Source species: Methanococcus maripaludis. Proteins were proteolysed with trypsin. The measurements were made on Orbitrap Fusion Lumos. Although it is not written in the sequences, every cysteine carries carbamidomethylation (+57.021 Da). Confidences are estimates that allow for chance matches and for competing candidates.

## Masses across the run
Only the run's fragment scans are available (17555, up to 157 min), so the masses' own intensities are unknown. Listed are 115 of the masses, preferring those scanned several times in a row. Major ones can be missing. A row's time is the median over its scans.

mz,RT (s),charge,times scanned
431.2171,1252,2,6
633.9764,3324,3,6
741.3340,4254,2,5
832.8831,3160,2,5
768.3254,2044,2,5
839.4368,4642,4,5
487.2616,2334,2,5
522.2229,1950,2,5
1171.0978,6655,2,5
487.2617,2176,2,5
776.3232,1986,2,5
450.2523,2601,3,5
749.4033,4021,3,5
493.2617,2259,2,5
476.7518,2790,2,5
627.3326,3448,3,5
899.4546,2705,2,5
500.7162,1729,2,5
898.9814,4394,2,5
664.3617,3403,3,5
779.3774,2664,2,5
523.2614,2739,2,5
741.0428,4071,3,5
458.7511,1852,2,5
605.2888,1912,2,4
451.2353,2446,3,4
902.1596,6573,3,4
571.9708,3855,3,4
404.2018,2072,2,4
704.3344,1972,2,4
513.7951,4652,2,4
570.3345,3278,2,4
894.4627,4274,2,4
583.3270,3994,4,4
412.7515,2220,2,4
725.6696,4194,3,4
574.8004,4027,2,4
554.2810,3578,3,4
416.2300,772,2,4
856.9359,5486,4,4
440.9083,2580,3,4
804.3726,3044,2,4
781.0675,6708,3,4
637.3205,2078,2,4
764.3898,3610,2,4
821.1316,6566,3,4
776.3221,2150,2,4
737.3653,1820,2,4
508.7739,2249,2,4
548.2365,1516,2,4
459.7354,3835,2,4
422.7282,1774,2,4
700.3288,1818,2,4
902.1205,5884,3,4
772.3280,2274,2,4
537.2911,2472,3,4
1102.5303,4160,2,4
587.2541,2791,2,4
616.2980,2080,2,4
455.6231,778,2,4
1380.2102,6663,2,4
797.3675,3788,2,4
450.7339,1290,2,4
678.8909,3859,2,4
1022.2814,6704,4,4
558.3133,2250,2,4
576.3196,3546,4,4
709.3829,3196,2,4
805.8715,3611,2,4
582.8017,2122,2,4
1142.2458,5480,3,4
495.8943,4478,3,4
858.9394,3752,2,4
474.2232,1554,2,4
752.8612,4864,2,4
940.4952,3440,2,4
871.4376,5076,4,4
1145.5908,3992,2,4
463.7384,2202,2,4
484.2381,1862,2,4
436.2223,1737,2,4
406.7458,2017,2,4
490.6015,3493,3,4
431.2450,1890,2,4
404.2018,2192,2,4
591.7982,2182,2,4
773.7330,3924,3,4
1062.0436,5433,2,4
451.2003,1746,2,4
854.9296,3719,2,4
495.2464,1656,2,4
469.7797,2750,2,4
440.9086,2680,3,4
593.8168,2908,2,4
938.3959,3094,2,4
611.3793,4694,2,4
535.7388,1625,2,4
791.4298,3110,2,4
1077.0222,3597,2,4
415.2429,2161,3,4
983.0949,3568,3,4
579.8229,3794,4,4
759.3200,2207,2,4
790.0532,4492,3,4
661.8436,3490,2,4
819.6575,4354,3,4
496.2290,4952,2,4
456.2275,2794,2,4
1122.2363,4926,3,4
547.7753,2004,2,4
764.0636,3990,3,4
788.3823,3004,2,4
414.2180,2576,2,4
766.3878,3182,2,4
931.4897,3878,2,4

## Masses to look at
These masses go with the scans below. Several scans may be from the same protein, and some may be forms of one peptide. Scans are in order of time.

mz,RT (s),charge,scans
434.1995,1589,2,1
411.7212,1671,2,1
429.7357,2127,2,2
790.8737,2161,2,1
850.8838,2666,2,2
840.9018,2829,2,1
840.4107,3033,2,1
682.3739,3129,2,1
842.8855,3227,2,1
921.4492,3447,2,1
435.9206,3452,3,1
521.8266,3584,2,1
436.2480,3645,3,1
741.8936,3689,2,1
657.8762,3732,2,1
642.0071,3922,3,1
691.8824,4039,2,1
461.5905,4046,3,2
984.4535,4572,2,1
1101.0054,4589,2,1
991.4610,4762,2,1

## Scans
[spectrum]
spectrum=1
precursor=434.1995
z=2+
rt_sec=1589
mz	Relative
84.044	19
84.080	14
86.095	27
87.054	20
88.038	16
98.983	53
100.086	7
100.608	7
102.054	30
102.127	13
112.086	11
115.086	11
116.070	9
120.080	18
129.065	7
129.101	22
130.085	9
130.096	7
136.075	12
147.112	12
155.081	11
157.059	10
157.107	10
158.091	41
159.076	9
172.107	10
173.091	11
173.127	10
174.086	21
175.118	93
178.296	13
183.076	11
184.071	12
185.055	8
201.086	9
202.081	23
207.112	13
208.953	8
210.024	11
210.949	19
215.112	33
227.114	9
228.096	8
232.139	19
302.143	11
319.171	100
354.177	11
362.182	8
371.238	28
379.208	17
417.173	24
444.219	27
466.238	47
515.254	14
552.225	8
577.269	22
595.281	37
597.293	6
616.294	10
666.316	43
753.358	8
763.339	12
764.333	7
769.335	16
ID: NSAESFGR
Confidence: 99%
Peak assignments:
- 84.044: Imm-E-H2O
- 87.054: a1
- 102.054: Imm-E
- 112.086: Imm-R-NH3
- 120.080: Imm-F
- 157.107: y1-H2O
- 158.091: y1-NH3
- 174.086: a2
- 175.118: y1
- 184.071: b2-H2O
- 185.055: b2-NH3
- 202.081: b2
- 215.112: y2-NH3
- 232.139: y2
- 362.182: y3-NH3
- 379.208: y3
- 466.238: y4
- 577.269: y5-H2O
- 595.281: y5
- 666.316: y6

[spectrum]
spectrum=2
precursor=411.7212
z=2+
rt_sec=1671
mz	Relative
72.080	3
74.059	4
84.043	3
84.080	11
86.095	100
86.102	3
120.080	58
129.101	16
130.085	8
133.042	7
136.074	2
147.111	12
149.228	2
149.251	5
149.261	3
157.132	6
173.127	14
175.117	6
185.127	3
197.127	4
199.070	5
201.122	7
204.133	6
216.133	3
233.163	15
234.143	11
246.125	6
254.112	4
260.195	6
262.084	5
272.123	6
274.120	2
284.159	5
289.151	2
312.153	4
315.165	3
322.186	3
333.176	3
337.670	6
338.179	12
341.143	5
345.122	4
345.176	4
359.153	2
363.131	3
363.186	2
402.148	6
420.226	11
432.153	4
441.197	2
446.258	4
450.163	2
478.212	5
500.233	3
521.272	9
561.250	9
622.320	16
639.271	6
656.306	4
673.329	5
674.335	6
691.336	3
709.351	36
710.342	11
ID: ISTTCIK
Confidence: 98%
Peak assignments:
- 74.059: Imm-T
- 84.080: Imm-K-NH3
- 86.095: Imm-L/I
- 129.101: y1-H2O
- 130.085: y1-NH3
- 133.042: Imm-C(cam)
- 147.111: y1
- 173.127: a2
- 201.122: b2
- 246.125: internal-CI-CO
- 260.195: y2
- 262.084: internal-TC
- 274.120: internal-CI
- 284.159: b3-H2O
- 345.122: internal-TTC-H2O
- 363.131: internal-TTC
- 420.226: y3
- 450.163: internal-STTC
- 521.272: y4
- 622.320: y5
- 691.336: y6-H2O
- 709.351: y6

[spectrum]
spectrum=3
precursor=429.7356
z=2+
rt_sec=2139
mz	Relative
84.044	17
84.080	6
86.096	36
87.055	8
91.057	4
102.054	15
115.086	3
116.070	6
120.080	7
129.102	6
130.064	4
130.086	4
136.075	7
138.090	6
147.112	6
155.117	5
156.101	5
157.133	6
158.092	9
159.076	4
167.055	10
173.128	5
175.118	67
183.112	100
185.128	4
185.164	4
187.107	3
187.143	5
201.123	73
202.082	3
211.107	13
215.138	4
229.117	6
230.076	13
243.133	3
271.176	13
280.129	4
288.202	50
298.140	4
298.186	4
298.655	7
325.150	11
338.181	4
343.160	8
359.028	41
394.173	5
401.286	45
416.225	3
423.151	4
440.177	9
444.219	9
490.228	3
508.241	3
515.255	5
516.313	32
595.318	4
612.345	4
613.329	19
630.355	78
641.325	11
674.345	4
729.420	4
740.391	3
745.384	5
ID: EVNDILR
Confidence: 99%
Peak assignments:
- 84.044: Imm-E-H2O
- 86.096: Imm-L/I
- 87.055: Imm-N
- 102.054: a1
- 158.092: y1-NH3
- 175.118: y1
- 201.123: a2
- 202.082: internal-ND-CO
- 211.107: b2-H2O
- 229.117: b2
- 230.076: internal-ND
- 271.176: y2-NH3
- 288.202: y2
- 325.150: b3-H2O
- 343.160: b3
- 401.286: y3
- 440.177: b4-H2O
- 516.313: y4
- 612.345: y5-H2O
- 613.329: y5-NH3
- 630.355: y5
- 729.420: y6

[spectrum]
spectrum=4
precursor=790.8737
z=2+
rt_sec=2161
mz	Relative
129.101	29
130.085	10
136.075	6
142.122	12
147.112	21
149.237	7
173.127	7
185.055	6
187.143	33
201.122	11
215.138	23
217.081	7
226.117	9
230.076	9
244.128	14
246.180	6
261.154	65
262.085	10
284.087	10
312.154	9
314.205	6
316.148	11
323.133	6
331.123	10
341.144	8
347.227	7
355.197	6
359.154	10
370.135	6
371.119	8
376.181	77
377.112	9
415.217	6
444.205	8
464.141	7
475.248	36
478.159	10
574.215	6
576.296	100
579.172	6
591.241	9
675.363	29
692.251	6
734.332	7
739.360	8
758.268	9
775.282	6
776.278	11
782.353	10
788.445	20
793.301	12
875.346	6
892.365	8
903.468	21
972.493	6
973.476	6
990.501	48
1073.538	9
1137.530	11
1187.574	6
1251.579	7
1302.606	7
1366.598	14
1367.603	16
ID: ITDNM[+15.9949]SDLVTVDNK
Confidence: 99%
Peak assignments:
- 129.101: y1-H2O
- 130.085: y1-NH3
- 147.112: y1
- 173.127: internal-VT-CO
- 187.143: a2
- 201.122: internal-VT
- 215.138: b2
- 217.081: internal-TD
- 230.076: internal-DN
- 244.128: y2-NH3
- 261.154: y2
- 262.085: internal-NM[+15.9949]
- 312.154: b3-H2O
- 314.205: internal-LVT
- 316.148: internal-SDL
- 331.123: internal-TDN
- 359.154: y3-NH3
- 376.181: y3
- 377.112: internal-DNM[+15.9949]
- 415.217: internal-SDLV
- 444.205: b4
- 464.141: internal-DNM[+15.9949]S
- 475.248: y4
- 478.159: internal-TDNM[+15.9949]
- 574.215: b5-NH3
- 576.296: y5
- 591.241: b5
- 675.363: y6
- 734.332: y13++
- 775.282: b7-H2O
- 776.278: b7-NH3
- 782.353: precursor-NH3++
- 788.445: y7
- 793.301: b7
- 903.468: y8
- 972.493: y9-H2O
- 973.476: y9-NH3
- 990.501: y9
- 1073.538: y10-CH4SO
- 1137.530: y10
- 1251.579: y11
- 1302.606: y12-CH4SO
- 1366.598: y12
- 1367.603: y12 M+1

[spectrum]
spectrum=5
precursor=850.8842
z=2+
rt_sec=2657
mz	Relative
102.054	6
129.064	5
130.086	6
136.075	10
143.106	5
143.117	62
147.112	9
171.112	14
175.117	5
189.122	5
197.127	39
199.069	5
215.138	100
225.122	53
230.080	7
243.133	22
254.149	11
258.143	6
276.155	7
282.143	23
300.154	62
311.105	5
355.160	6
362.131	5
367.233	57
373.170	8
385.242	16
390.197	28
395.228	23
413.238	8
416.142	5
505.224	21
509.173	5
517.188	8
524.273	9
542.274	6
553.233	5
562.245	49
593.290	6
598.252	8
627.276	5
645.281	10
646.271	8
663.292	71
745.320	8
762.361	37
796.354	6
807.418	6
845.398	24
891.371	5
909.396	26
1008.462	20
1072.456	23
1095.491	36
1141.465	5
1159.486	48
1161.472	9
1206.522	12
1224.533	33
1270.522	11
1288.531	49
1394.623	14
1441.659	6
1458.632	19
ID: EIGIESYM[+15.9949]VTGDNEK
Confidence: 80%
Not ruled out: ELGIESYM[+15.9949]VTGDNEK 20%
Leucine and isoleucine cannot be told apart here.
Peak assignments (top candidate):
- 102.054: a1
- 130.086: y1-NH3
- 136.075: Imm-Y
- 143.117: internal-IG-CO
- 147.112: y1
- 171.112: internal-IG
- 215.138: a2
- 225.122: b2-H2O
- 243.133: b2
- 258.143: y2-H2O
- 276.155: y2
- 282.143: b3-H2O
- 300.154: b3
- 311.105: internal-YM[+15.9949]
- 373.170: y3-NH3
- 385.242: a4
- 390.197: y3
- 395.228: b4-H2O
- 413.238: b4
- 416.142: internal-GDNE
- 505.224: y4
- 524.273: b5-H2O
- 562.245: y5
- 645.281: y6-H2O
- 646.271: y6-NH3
- 663.292: y6
- 762.361: y7
- 845.398: y8-CH4SO
- 909.396: y8
- 1008.462: y9-CH4SO
- 1072.456: y9
- 1095.491: y10-CH4SO
- 1159.486: y10
- 1224.533: y11-CH4SO
- 1270.522: y11-H2O
- 1288.531: y11
- 1458.632: y13

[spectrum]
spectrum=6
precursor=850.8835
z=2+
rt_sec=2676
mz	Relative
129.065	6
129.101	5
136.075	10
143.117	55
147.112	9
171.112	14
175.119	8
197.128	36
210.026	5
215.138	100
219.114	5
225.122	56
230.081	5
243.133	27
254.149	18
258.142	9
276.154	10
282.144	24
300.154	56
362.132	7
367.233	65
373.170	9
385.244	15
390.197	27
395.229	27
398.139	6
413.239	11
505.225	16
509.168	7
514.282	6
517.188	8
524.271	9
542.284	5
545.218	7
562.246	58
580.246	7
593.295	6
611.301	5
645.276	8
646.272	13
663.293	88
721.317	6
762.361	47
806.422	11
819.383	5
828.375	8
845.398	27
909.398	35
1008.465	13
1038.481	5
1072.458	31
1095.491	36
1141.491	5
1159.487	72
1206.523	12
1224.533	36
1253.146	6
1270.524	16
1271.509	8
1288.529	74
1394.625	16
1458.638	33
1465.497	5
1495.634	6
ID: EIGIESYM[+15.9949]VTGDNEK
Confidence: 80%
Not ruled out: ELGIESYM[+15.9949]VTGDNEK 20%
Leucine and isoleucine cannot be told apart here.
Peak assignments (top candidate):
- 129.101: y1-H2O
- 136.075: Imm-Y
- 143.117: internal-IG-CO
- 147.112: y1
- 171.112: internal-IG
- 215.138: a2
- 225.122: b2-H2O
- 243.133: b2
- 258.142: y2-H2O
- 276.154: y2
- 282.144: b3-H2O
- 300.154: b3
- 373.170: y3-NH3
- 385.244: a4
- 390.197: y3
- 395.229: b4-H2O
- 398.139: internal-SYM[+15.9949]
- 413.239: b4
- 505.225: y4
- 514.282: a5
- 524.271: b5-H2O
- 542.284: b5
- 545.218: y5-NH3
- 562.246: y5
- 580.246: y10++
- 611.301: b6-H2O
- 645.276: y6-H2O
- 646.272: y6-NH3
- 663.293: y6
- 721.317: y13-NH3++
- 762.361: y7
- 845.398: y8-CH4SO
- 909.398: y8
- 1008.465: y9-CH4SO
- 1038.481: b9
- 1072.458: y9
- 1095.491: y10-CH4SO
- 1141.491: y10-H2O
- 1159.487: y10
- 1224.533: y11-CH4SO
- 1270.524: y11-H2O
- 1271.509: y11-NH3
- 1288.529: y11
- 1458.638: y13

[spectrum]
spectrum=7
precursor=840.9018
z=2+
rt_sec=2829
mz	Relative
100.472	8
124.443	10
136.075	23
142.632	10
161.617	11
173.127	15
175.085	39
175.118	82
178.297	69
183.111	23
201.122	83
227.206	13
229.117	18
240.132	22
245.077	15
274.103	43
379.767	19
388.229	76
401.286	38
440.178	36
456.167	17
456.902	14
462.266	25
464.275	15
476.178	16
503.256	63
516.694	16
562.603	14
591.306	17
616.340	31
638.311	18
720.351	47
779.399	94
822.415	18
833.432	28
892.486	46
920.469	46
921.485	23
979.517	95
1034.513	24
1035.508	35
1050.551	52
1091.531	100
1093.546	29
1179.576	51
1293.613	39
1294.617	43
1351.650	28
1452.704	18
ID: EVTGDEASIYLN[+0.9840]NVR
Confidence: 98%
Peak assignments:
- 136.075: Imm-Y
- 175.118: y1
- 201.122: a2
- 229.117: b2
- 245.077: internal-DE
- 274.103: internal-TGD
- 388.229: y3
- 503.256: y4
- 616.340: y5
- 779.399: y6
- 892.486: y7
- 979.517: y8
- 1050.551: y9
- 1294.617: y11
- 1351.650: y12
- 1452.704: y13

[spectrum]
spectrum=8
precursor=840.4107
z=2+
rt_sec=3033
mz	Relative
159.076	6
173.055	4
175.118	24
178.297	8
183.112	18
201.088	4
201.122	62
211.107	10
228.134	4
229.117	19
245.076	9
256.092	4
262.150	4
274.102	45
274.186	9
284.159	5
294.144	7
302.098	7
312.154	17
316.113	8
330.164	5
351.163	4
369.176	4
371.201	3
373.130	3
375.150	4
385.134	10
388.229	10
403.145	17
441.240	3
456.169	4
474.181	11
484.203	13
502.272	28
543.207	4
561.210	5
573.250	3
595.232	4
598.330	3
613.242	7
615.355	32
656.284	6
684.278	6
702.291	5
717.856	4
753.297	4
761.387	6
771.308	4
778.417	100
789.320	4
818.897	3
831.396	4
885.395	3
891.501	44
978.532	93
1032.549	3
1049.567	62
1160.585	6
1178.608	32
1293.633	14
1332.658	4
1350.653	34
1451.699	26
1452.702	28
Relative to scan 7, the neutral mass is about 0.98 Da lighter. The peaks in common include that scan's b2, y1 and y3. Shifted by that mass: that scan's y4 to 502.272, y5 to 615.355, y6 to 778.417, y7 to 891.501, y8 to 978.532.
ID: EVTGDEASIYLNNVR
Confidence: 99%
Peak assignments:
- 159.076: internal-TG
- 173.055: internal-GD
- 175.118: y1
- 201.122: a2
- 211.107: b2-H2O
- 228.134: internal-LN
- 229.117: b2
- 245.076: internal-DE
- 256.092: internal-TGD-H2O
- 274.102: internal-TGD
- 274.186: y2
- 302.098: internal-GDE
- 312.154: b3-H2O
- 316.113: internal-DEA
- 330.164: b3
- 369.176: b4-H2O
- 371.201: y3-NH3
- 373.130: internal-GDEA
- 388.229: y3
- 403.145: internal-TGDE
- 441.240: internal-LNNV
- 484.203: b5-H2O
- 502.272: y4
- 598.330: y5-NH3
- 613.242: b6-H2O
- 615.355: y5
- 684.278: b7-H2O
- 702.291: b7
- 761.387: y6-NH3
- 771.308: b8-H2O
- 778.417: y6
- 789.320: b8
- 891.501: y7
- 978.532: y8
- 1032.549: y9-NH3
- 1049.567: y9
- 1178.608: y10
- 1293.633: y11
- 1332.658: y12-H2O
- 1350.653: y12
- 1451.699: y13
- 1452.702: y13 M+1

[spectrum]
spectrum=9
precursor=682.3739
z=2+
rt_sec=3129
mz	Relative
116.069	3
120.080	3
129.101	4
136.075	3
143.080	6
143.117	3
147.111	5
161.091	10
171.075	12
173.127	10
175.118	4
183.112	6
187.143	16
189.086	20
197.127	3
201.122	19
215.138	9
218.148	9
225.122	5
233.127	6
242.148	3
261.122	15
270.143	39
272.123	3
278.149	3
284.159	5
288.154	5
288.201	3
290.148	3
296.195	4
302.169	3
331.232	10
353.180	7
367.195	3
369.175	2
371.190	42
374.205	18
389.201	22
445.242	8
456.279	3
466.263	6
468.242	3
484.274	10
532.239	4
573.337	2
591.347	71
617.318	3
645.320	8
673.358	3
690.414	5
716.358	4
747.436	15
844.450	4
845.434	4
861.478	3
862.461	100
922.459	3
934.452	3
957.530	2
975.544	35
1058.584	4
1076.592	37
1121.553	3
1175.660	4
ID: STVTIN[+0.9840]GVPYLAK
Confidence: 99%
Peak assignments:
- 129.101: y1-H2O
- 136.075: Imm-Y
- 147.111: y1
- 161.091: a2
- 171.075: b2-H2O
- 187.143: internal-TI-CO
- 189.086: b2
- 197.127: internal-VP
- 201.122: y2-NH3
- 215.138: internal-TI
- 218.148: y2
- 233.127: internal-PY-CO
- 261.122: internal-PY
- 270.143: b3-H2O
- 272.123: internal-N[+0.9840]GV
- 284.159: internal-TVT-H2O
- 288.154: b3
- 302.169: internal-TVT
- 331.232: y3
- 369.175: internal-N[+0.9840]GVP
- 371.190: b4-H2O
- 374.205: internal-PYL
- 389.201: b4
- 445.242: internal-PYLA
- 484.274: b5-H2O
- 591.347: y5
- 690.414: y6
- 747.436: y7
- 845.434: y8-NH3
- 862.461: y8
- 975.544: y9
- 1058.584: y10-H2O
- 1076.592: y10
- 1175.660: y11

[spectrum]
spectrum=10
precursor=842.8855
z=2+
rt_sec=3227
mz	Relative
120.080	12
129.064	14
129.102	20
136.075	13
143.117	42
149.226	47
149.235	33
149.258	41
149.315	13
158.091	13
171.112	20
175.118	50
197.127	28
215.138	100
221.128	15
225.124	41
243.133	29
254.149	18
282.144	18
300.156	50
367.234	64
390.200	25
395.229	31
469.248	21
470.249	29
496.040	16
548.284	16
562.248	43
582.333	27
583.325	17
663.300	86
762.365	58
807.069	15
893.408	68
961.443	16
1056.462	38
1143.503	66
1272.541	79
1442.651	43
ID: EIGIESYMVTGDNEK
Confidence: 80%
Not ruled out: ELGIESYMVTGDNEK 20%
Leucine and isoleucine cannot be told apart here.
Peak assignments (top candidate):
- 129.102: y1-H2O
- 136.075: Imm-Y
- 143.117: internal-IG-CO
- 171.112: internal-IG
- 215.138: a2
- 225.124: b2-H2O
- 243.133: b2
- 282.144: b3-H2O
- 300.156: b3
- 390.200: y3
- 395.229: b4-H2O
- 562.248: y5
- 663.300: y6
- 762.365: y7
- 893.408: y8
- 1056.462: y9
- 1143.503: y10
- 1272.541: y11
- 1442.651: y13

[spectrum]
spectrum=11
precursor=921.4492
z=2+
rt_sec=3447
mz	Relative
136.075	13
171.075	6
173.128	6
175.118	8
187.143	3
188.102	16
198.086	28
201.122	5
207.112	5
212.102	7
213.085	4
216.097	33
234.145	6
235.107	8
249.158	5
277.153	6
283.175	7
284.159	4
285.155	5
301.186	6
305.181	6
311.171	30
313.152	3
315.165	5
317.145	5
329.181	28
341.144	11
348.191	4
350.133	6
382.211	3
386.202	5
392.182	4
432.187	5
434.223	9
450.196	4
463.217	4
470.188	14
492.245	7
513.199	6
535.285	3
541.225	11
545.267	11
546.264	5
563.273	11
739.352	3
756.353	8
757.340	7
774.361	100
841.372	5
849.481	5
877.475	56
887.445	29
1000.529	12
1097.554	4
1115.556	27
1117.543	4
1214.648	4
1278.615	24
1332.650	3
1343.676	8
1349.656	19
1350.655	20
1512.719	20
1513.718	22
ID: NTIYAYDILPNEEASK as its M+1 isotope
Confidence: 99%
Peak assignments:
- 136.075: Imm-Y
- 188.102: a2
- 198.086: b2-H2O
- 207.112: internal-YA-CO
- 212.102: internal-PN
- 216.097: b2
- 234.145: y2
- 235.107: internal-YA
- 249.158: internal-IY-CO
- 277.153: internal-IY
- 301.186: a3
- 305.181: y3
- 311.171: b3-H2O
- 329.181: b3
- 341.144: internal-PNE
- 348.191: internal-IYA
- 350.133: internal-AYD
- 392.182: internal-YDI
- 434.223: y4
- 463.217: internal-AYDI
- 470.188: internal-PNEE
- 492.245: b4
- 513.199: internal-YAYD
- 541.225: internal-PNEEA
- 545.267: b5-H2O
- 756.353: y7-H2O
- 757.340: y7-NH3
- 774.361: y7
- 841.372: b7
- 887.445: y8
- 1000.529: y9
- 1097.554: y10-H2O
- 1115.556: y10
- 1349.656: y12
- 1350.655: y12 M+1
- 1512.719: y13
- 1513.718: y13 M+1

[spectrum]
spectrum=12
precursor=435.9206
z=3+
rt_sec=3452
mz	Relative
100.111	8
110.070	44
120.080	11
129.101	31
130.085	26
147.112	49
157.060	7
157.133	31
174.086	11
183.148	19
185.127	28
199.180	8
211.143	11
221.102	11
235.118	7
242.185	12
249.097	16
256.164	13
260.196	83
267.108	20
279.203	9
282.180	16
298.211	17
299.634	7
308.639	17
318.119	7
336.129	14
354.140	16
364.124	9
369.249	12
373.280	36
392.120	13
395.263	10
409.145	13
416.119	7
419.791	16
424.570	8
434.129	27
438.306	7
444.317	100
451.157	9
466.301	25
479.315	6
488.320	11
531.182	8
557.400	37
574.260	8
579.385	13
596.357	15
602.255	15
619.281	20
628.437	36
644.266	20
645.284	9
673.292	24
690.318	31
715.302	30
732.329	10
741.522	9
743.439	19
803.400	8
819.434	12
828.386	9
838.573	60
ID: NSEHPLALAILK
Confidence: 99%
Peak assignments:
- 110.070: Imm-H
- 129.101: y1-H2O
- 130.085: y1-NH3
- 147.112: y1
- 157.133: internal-LA-CO
- 174.086: a2
- 183.148: internal-PL-CO
- 185.127: internal-LA
- 211.143: internal-PL
- 235.118: internal-HP
- 242.185: y2-H2O
- 249.097: internal-EH-H2O
- 256.164: internal-ALA
- 260.196: y2
- 267.108: internal-EH
- 279.203: y5++
- 282.180: internal-PLA
- 298.211: internal-LAL
- 336.129: internal-SEH-H2O
- 354.140: internal-SEH
- 369.249: internal-LALA
- 373.280: y3
- 395.263: internal-PLAL
- 419.791: y8++
- 444.317: y4
- 451.157: b4-NH3
- 466.301: internal-PLALA
- 488.320: y9++
- 557.400: y5
- 579.385: internal-PLALAI
- 596.357: y11++
- 628.437: y6
- 732.329: b7-NH3
- 741.522: y7
- 838.573: y8

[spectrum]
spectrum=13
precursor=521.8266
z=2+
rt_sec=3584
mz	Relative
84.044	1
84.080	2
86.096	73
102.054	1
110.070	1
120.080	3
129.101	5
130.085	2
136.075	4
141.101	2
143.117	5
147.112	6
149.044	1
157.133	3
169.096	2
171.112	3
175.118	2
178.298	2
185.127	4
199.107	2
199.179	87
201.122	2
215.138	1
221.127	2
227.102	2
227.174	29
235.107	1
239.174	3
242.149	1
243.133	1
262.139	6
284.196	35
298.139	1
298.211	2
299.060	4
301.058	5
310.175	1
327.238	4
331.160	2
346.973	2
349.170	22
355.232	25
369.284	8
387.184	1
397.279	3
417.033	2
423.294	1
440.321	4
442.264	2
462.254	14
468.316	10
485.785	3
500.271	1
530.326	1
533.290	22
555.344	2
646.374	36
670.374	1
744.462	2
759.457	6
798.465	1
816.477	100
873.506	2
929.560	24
ID: ILGIIAISDK
Confidence: 50%
Not ruled out: IIGIIAISDK 50%
Leucine and isoleucine cannot be told apart here.
Peak assignments (top candidate):
- 84.080: Imm-K-NH3
- 86.096: Imm-L/I
- 129.101: y1-H2O
- 130.085: y1-NH3
- 143.117: internal-LG-CO
- 147.112: y1
- 157.133: internal-IA-CO
- 171.112: internal-LG
- 185.127: internal-IA
- 199.179: a2
- 201.122: internal-IS
- 227.174: b2
- 262.139: y2
- 284.196: b3
- 298.211: internal-IIA
- 331.160: y3-H2O
- 349.170: y3
- 355.232: internal-GIIA
- 369.284: a4
- 387.184: internal-AISD
- 397.279: b4
- 462.254: y4
- 533.290: y5
- 646.374: y6
- 759.457: y7
- 798.465: y8-H2O
- 816.477: y8
- 929.560: y9

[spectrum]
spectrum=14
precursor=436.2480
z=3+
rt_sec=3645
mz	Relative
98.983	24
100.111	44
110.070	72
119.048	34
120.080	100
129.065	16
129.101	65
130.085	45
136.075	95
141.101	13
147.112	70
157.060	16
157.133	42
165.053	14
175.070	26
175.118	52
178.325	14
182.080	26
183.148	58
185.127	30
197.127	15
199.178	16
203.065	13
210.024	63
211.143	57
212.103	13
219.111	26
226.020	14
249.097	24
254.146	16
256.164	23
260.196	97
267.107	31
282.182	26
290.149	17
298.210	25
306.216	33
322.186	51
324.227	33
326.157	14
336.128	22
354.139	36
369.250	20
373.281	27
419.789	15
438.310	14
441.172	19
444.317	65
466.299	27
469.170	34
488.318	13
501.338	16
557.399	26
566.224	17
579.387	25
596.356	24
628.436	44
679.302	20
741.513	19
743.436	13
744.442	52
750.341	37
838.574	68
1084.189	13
Compared with scan 12, this peptide measures about 0.98 Da heavier. The peaks in common include that scan's y4, y5, y6, y7, y8, y8++, y9++ and y11++.
ID: N[+0.9840]SEHPLALAILK
Confidence: 99%
Peak assignments:
- 110.070: Imm-H
- 129.101: y1-H2O
- 130.085: y1-NH3
- 147.112: y1
- 175.070: a2
- 203.065: b2
- 256.164: internal-ALA
- 260.196: y2
- 282.182: internal-PLA
- 298.210: internal-LAL
- 336.128: internal-SEH-H2O
- 354.139: internal-SEH
- 369.250: internal-LALA
- 373.281: y3
- 419.789: y8++
- 441.172: a4
- 444.317: y4
- 466.299: internal-PLALA
- 469.170: b4
- 488.318: y9++
- 557.399: y5
- 566.224: b5
- 579.387: internal-PLALAI
- 596.356: y11++
- 628.436: y6
- 679.302: b6
- 741.513: y7
- 750.341: b7
- 838.574: y8

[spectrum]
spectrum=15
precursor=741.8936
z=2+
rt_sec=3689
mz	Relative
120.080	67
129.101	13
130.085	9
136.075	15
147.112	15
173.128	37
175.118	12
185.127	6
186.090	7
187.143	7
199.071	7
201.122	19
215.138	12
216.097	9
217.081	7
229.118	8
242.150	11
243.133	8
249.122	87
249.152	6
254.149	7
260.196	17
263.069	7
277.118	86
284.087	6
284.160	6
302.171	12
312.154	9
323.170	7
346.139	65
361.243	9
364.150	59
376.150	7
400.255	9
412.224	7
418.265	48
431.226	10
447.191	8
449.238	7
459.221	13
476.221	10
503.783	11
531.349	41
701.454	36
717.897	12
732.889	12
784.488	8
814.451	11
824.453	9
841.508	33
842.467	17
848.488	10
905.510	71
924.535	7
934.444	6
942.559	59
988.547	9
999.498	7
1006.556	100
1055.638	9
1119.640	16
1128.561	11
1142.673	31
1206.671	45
ID: FESITGM[+15.9949]GIIGTLK
Confidence: 99%
Peak assignments:
- 120.080: Imm-F
- 129.101: y1-H2O
- 130.085: y1-NH3
- 147.112: y1
- 173.128: internal-SI-CO
- 187.143: internal-IT-CO
- 199.071: internal-ES-H2O
- 201.122: internal-SI
- 215.138: internal-IT
- 217.081: internal-ES
- 249.122: a2
- 260.196: y2
- 277.118: b2
- 284.160: internal-SIT-H2O
- 302.171: internal-SIT
- 346.139: b3-H2O
- 361.243: y3
- 364.150: b3
- 400.255: y4-H2O
- 418.265: y4
- 459.221: b4-H2O
- 503.783: y10++
- 531.349: y5
- 701.454: y7
- 732.889: precursor-H2O++
- 784.488: y8-CH4SO
- 841.508: y9-CH4SO
- 848.488: y8
- 905.510: y9
- 942.559: y10-CH4SO
- 988.547: y10-H2O
- 1006.556: y10
- 1055.638: y11-CH4SO
- 1119.640: y11
- 1142.673: y12-CH4SO
- 1206.671: y12

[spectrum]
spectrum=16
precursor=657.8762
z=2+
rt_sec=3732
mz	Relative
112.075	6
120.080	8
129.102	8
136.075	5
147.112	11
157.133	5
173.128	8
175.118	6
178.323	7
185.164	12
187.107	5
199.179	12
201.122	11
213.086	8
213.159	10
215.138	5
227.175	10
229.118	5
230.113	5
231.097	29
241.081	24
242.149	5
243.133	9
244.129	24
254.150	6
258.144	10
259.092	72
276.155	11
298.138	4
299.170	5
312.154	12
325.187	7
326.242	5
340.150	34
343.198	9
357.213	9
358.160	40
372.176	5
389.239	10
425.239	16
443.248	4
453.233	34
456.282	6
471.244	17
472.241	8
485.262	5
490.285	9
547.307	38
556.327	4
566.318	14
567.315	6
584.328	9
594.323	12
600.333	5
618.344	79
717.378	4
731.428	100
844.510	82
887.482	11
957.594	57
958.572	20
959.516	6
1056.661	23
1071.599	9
ID: EEVLLIAGTLEK
Confidence: 99%
Peak assignments:
- 129.102: y1-H2O
- 147.112: y1
- 185.164: internal-VL-CO
- 199.179: internal-LL-CO
- 201.122: internal-EV-CO
- 213.159: internal-VL
- 215.138: internal-TL
- 227.175: internal-LL
- 229.118: internal-EV
- 230.113: internal-AGT
- 231.097: a2
- 241.081: b2-H2O
- 242.149: internal-IAG
- 243.133: internal-LE
- 258.144: y2-H2O
- 259.092: b2
- 276.155: y2
- 326.242: internal-VLL
- 340.150: b3-H2O
- 343.198: internal-IAGT
- 357.213: y7-H2O++
- 358.160: b3
- 389.239: y3
- 443.248: a4
- 453.233: b4-H2O
- 471.244: b4
- 490.285: y4
- 547.307: y5
- 566.318: b5-H2O
- 584.328: b5
- 600.333: y6-H2O
- 618.344: y6
- 731.428: y7
- 844.510: y8
- 957.594: y9
- 1056.661: y10

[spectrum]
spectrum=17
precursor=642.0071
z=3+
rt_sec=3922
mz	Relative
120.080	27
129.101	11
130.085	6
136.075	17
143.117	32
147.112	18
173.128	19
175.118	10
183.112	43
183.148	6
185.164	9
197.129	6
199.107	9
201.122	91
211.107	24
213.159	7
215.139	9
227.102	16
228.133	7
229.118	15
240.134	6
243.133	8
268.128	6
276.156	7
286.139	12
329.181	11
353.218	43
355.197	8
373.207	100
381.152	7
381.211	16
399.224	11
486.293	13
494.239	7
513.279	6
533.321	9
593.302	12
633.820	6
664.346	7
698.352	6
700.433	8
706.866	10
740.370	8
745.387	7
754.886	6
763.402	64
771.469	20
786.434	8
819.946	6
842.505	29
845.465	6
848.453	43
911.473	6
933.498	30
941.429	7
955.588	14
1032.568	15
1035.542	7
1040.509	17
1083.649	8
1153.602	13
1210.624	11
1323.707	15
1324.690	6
ID: EVGILENHVFSNVLPEK
Confidence: 99%
Peak assignments:
- 120.080: Imm-F
- 129.101: y1-H2O
- 130.085: y1-NH3
- 147.112: y1
- 185.164: internal-VL-CO
- 199.107: internal-PE-CO
- 201.122: a2
- 211.107: b2-H2O
- 213.159: internal-VL
- 215.139: internal-LE-CO
- 227.102: internal-PE
- 229.118: b2
- 243.133: internal-LE
- 268.128: b3-H2O
- 276.156: y2
- 286.139: b3
- 355.197: y3-H2O
- 373.207: y3
- 381.152: internal-ENH
- 381.211: b4-H2O
- 399.224: b4
- 486.293: y4
- 633.820: y11-NH3++
- 698.352: y12-NH3++
- 706.866: y12++
- 754.886: y13-NH3++
- 763.402: y13++
- 786.434: y7
- 819.946: y14++
- 848.453: y15++
- 933.498: y8
- 1032.568: y9

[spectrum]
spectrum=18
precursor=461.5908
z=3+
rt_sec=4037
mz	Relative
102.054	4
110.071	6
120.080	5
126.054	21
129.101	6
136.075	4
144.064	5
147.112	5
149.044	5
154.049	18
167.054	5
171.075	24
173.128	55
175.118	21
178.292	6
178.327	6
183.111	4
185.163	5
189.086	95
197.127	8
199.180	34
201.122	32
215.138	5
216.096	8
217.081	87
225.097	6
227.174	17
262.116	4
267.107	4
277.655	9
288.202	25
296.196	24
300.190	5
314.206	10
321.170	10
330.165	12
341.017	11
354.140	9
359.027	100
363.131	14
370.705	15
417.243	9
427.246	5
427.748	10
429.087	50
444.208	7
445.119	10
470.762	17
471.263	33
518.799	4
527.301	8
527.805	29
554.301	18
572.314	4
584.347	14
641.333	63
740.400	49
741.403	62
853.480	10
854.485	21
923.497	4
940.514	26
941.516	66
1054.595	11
ID: SEILSIVSHELR
Confidence: 95%
Peak assignments:
- 102.054: Imm-E
- 110.071: Imm-H
- 175.118: y1
- 189.086: a2
- 217.081: b2
- 277.655: y4++
- 288.202: y2
- 296.196: internal-ILS-H2O
- 300.190: internal-SIV
- 314.206: internal-ILS
- 321.170: y5++
- 330.165: b3
- 354.140: internal-SHE
- 370.705: y6++
- 417.243: y3
- 427.246: y7++
- 470.762: y8++
- 527.301: y9++
- 554.301: y4
- 641.333: y5
- 740.400: y6
- 853.480: y7
- 923.497: y8-NH3
- 940.514: y8

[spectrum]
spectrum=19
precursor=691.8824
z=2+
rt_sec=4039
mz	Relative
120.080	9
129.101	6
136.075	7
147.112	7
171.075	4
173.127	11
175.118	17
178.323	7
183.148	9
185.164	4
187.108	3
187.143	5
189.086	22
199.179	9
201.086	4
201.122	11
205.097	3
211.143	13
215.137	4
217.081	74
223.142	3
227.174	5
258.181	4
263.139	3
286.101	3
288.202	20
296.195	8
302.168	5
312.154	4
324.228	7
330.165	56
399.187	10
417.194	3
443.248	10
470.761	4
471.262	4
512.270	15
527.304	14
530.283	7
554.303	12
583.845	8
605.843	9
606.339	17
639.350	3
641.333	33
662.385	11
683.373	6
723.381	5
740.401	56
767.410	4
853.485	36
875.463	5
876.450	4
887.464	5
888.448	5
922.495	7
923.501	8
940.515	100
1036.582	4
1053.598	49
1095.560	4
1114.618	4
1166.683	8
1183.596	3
Same neutral mass as scan 18, at another charge and at about the same time. The peaks in common include that scan's y2, y4, y5, y6, y7, y8, y8++ and y9++.
ID: SEILSIVSHELR
Confidence: 95%
Peak assignments:
- 173.127: internal-LS-CO
- 175.118: y1
- 187.108: internal-VS
- 189.086: a2
- 199.179: internal-IL-CO
- 201.122: internal-LS
- 217.081: b2
- 227.174: internal-IL
- 288.202: y2
- 302.168: a3
- 312.154: b3-H2O
- 330.165: b3
- 443.248: b4
- 470.761: y8++
- 471.262: y8++ M+1
- 512.270: b5-H2O
- 527.304: y9++
- 530.283: b5
- 554.303: y4
- 583.845: y10++
- 641.333: y5
- 683.373: precursor-NH3++
- 723.381: y6-NH3
- 740.401: y6
- 853.485: y7
- 940.515: y8
- 1036.582: y9-NH3
- 1053.598: y9
- 1095.560: b10
- 1166.683: y10

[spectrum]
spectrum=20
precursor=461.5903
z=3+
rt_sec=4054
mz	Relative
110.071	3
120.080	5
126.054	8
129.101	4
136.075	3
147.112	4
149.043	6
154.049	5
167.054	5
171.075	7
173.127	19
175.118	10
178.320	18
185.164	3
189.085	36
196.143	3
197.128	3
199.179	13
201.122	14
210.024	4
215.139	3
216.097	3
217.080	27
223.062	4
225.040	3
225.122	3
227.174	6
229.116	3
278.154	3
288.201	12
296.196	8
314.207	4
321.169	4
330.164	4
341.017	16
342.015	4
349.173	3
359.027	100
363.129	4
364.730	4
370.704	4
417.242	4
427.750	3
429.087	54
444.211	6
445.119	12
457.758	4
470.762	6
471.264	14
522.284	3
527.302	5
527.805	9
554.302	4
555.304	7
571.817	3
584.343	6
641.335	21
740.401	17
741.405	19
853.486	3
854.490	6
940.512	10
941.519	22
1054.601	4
Same neutral mass as scan 19, in a different charge state and at about the same time. The peaks in common include scan 19's y2, y4, y5, y6, y7, y8, y8++ and y9++.
ID: SEILSIVSHELR
Confidence: 95%
Peak assignments:
- 110.071: Imm-H
- 175.118: y1
- 189.085: a2
- 217.080: b2
- 288.201: y2
- 296.196: internal-ILS-H2O
- 314.207: internal-ILS
- 321.169: y5++
- 330.164: b3
- 370.704: y6++
- 417.242: y3
- 470.762: y8++
- 527.302: y9++
- 554.302: y4
- 641.335: y5
- 740.401: y6
- 853.486: y7
- 940.512: y8

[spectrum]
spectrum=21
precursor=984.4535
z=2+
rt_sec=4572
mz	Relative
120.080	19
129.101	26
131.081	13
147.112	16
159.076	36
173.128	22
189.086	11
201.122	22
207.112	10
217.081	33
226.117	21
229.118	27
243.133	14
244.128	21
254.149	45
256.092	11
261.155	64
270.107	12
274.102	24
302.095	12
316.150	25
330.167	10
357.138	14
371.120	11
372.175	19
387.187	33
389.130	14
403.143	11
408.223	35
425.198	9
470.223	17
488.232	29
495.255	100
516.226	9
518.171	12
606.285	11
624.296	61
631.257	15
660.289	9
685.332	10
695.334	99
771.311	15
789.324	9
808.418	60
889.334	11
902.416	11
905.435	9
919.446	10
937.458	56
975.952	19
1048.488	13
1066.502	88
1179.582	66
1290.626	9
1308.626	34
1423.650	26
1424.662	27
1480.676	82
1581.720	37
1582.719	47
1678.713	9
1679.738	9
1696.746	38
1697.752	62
ID: ASIDTGDELEELAESFNK
Confidence: 99%
Peak assignments:
- 120.080: Imm-F
- 129.101: y1-H2O
- 131.081: a2
- 147.112: y1
- 159.076: b2
- 173.128: internal-SI-CO
- 189.086: internal-DT-CO
- 201.122: internal-SI
- 217.081: internal-DT
- 229.118: internal-ID
- 243.133: internal-EL
- 244.128: y2-NH3
- 254.149: b3-H2O
- 256.092: internal-DTG-H2O
- 261.155: y2
- 274.102: internal-DTG
- 302.095: internal-GDE
- 316.150: internal-SID
- 330.167: internal-IDT
- 372.175: internal-ELE
- 387.187: b4
- 389.130: internal-DTGD
- 403.143: internal-TGDE
- 408.223: y3
- 470.223: b5-H2O
- 488.232: b5
- 495.255: y4
- 606.285: y5-H2O
- 624.296: y5
- 660.289: b7
- 695.334: y6
- 771.311: b8-H2O
- 789.324: b8
- 808.418: y7
- 902.416: b9
- 919.446: y8-H2O
- 937.458: y8
- 975.952: precursor-NH3++
- 1048.488: y9-H2O
- 1066.502: y9
- 1179.582: y10
- 1290.626: y11-H2O
- 1308.626: y11
- 1423.650: y12
- 1424.662: y12 M+1
- 1480.676: y13
- 1581.720: y14
- 1582.719: y14 M+1
- 1679.738: y15-NH3
- 1696.746: y15
- 1697.752: y15 M+1

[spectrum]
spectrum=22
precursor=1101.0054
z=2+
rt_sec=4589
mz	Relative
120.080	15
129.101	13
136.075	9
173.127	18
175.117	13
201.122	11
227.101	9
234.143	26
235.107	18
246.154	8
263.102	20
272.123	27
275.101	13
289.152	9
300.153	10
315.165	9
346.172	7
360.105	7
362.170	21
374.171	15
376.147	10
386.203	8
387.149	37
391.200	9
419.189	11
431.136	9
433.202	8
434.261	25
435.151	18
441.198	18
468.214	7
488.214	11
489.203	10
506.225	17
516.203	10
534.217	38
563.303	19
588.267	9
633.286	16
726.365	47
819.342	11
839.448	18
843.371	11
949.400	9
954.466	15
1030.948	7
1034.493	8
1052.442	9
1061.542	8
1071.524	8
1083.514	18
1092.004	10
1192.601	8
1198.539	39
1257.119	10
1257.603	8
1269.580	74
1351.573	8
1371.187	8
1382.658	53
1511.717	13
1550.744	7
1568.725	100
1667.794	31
ID: DGVDFVGELADEDIYETVSK
Confidence: 99%
Peak assignments:
- 120.080: Imm-F
- 129.101: y1-H2O
- 136.075: Imm-Y
- 173.127: internal-TV-CO
- 201.122: internal-TV
- 234.143: y2
- 235.107: internal-DF-CO
- 263.102: internal-DF
- 272.123: b3
- 300.153: internal-GEL
- 360.105: internal-DED
- 362.170: internal-VDF
- 387.149: b4
- 419.189: internal-GVDF
- 431.136: internal-ADED
- 434.261: y4
- 506.225: a5
- 516.203: b5-H2O
- 534.217: b5
- 563.303: y5
- 633.286: b6
- 726.365: y6
- 819.342: b8
- 839.448: y7
- 954.466: y8
- 1034.493: y19-H2O++
- 1083.514: y9
- 1092.004: precursor-H2O++
- 1198.539: y10
- 1269.580: y11
- 1382.658: y12
- 1511.717: y13
- 1568.725: y14
- 1667.794: y15

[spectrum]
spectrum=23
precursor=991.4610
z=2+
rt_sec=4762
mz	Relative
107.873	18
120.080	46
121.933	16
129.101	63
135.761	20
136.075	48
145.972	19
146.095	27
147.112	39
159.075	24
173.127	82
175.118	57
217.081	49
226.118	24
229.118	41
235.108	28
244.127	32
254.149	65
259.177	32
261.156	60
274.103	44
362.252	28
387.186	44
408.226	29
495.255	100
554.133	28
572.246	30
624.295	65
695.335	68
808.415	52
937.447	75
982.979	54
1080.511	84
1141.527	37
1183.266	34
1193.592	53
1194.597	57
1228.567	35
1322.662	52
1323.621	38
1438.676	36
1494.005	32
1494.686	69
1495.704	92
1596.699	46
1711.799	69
Compared with scan 21, this peptide measures about 14.02 Da heavier. Shared peaks include that scan's y1, y2, y3, y4, y5, y6, y7 and y8. Moved by the same mass: scan 21's y9 to 1080.511, y10 to 1193.592, y11 to 1322.662, y13 to 1494.686.
ID: ASIDTGDELE[+14.0157]ELAESFNK
Confidence: 80%
Not ruled out: ASIDTGDELEE[+14.0157]LAESFNK 5%
Positional isomers that this scan does not fully resolve.
Peak assignments (top candidate):
- 120.080: Imm-F
- 129.101: y1-H2O
- 147.112: y1
- 159.075: b2
- 217.081: internal-DT
- 229.118: internal-ID
- 235.108: internal-SF
- 244.127: y2-NH3
- 254.149: b3-H2O
- 261.156: y2
- 274.103: internal-DTG
- 387.186: b4
- 408.226: y3
- 495.255: y4
- 624.295: y5
- 695.335: y6
- 808.415: y7
- 937.447: y8
- 1080.511: y9
- 1193.592: y10
- 1194.597: y10 M+1
- 1322.662: y11
- 1494.686: y13

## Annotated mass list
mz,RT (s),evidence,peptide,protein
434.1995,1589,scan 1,NSAESFGR,histidine kinase (A0A7J9P907)
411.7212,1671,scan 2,ISTTCIK,histidine kinase (A0A7J9P907)
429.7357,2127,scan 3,EVNDILR,histidine kinase (A0A7J9P907)
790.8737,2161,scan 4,ITDNM[+15.9949]SDLVTVDNK,histidine kinase (A0A7J9P907)
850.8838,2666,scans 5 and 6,EIGIESYM[+15.9949]VTGDNEK (I or L uncertain),"Haloacid dehalogenase/epoxide hydrolase:ATPase, E1-E2 type:Heavy metal transport/detoxification protein (Q6LY28)"
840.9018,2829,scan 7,EVTGDEASIYLN[+0.9840]NVR,histidine kinase (A0A7J9P907)
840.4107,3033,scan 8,EVTGDEASIYLNNVR,histidine kinase (A0A7J9P907)
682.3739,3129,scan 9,STVTIN[+0.9840]GVPYLAK,histidine kinase (A0A7J9P907)
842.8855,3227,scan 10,EIGIESYMVTGDNEK (I or L uncertain),"Haloacid dehalogenase/epoxide hydrolase:ATPase, E1-E2 type:Heavy metal transport/detoxification protein (Q6LY28)"
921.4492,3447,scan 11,NTIYAYDILPNEEASK as its M+1 isotope,histidine kinase (A0A7J9P907)
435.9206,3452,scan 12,NSEHPLALAILK,"Haloacid dehalogenase/epoxide hydrolase:ATPase, E1-E2 type:Heavy metal transport/detoxification protein (Q6LY28)"
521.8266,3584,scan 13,ILGIIAISDK (I or L uncertain),"Haloacid dehalogenase/epoxide hydrolase:ATPase, E1-E2 type:Heavy metal transport/detoxification protein (Q6LY28)"
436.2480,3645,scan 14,N[+0.9840]SEHPLALAILK,"Haloacid dehalogenase/epoxide hydrolase:ATPase, E1-E2 type:Heavy metal transport/detoxification protein (Q6LY28)"
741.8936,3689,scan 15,FESITGM[+15.9949]GIIGTLK,"Haloacid dehalogenase/epoxide hydrolase:ATPase, E1-E2 type:Heavy metal transport/detoxification protein (Q6LY28)"
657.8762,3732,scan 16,EEVLLIAGTLEK,"Haloacid dehalogenase/epoxide hydrolase:ATPase, E1-E2 type:Heavy metal transport/detoxification protein (Q6LY28)"
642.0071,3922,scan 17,EVGILENHVFSNVLPEK,"Haloacid dehalogenase/epoxide hydrolase:ATPase, E1-E2 type:Heavy metal transport/detoxification protein (Q6LY28)"
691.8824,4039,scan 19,SEILSIVSHELR,histidine kinase (A0A7J9P907)
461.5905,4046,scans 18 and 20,SEILSIVSHELR,histidine kinase (A0A7J9P907)
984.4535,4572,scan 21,ASIDTGDELEELAESFNK,histidine kinase (A0A7J9P907)
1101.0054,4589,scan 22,DGVDFVGELADEDIYETVSK,histidine kinase (A0A7J9P907)
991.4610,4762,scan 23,ASIDTGDELE[+14.0157]ELAESFNK (site uncertain),histidine kinase (A0A7J9P907)

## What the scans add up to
- Scans 1, 2, 3, 4, 7, 8, 9, 11, 18, 19, 20, 21, 22 and 23: 10 peptides of histidine kinase (HNP93_000610, A0A7J9P907). These scans cover residues 139-154, 202-243, 249-261, 327-334, 341-358, 392-403, 445-458 and 472-478 of its 614 residues.
- Scans 5, 6, 10, 12, 13, 14, 15, 16 and 17: 6 peptides of Haloacid dehalogenase/epoxide hydrolase:ATPase, E1-E2 type:Heavy metal transport/detoxification protein (MMP1165, Q6LY28). These scans cover residues 431-454, 469-482, 528-537, 551-565 and 573-589 of its 723 residues.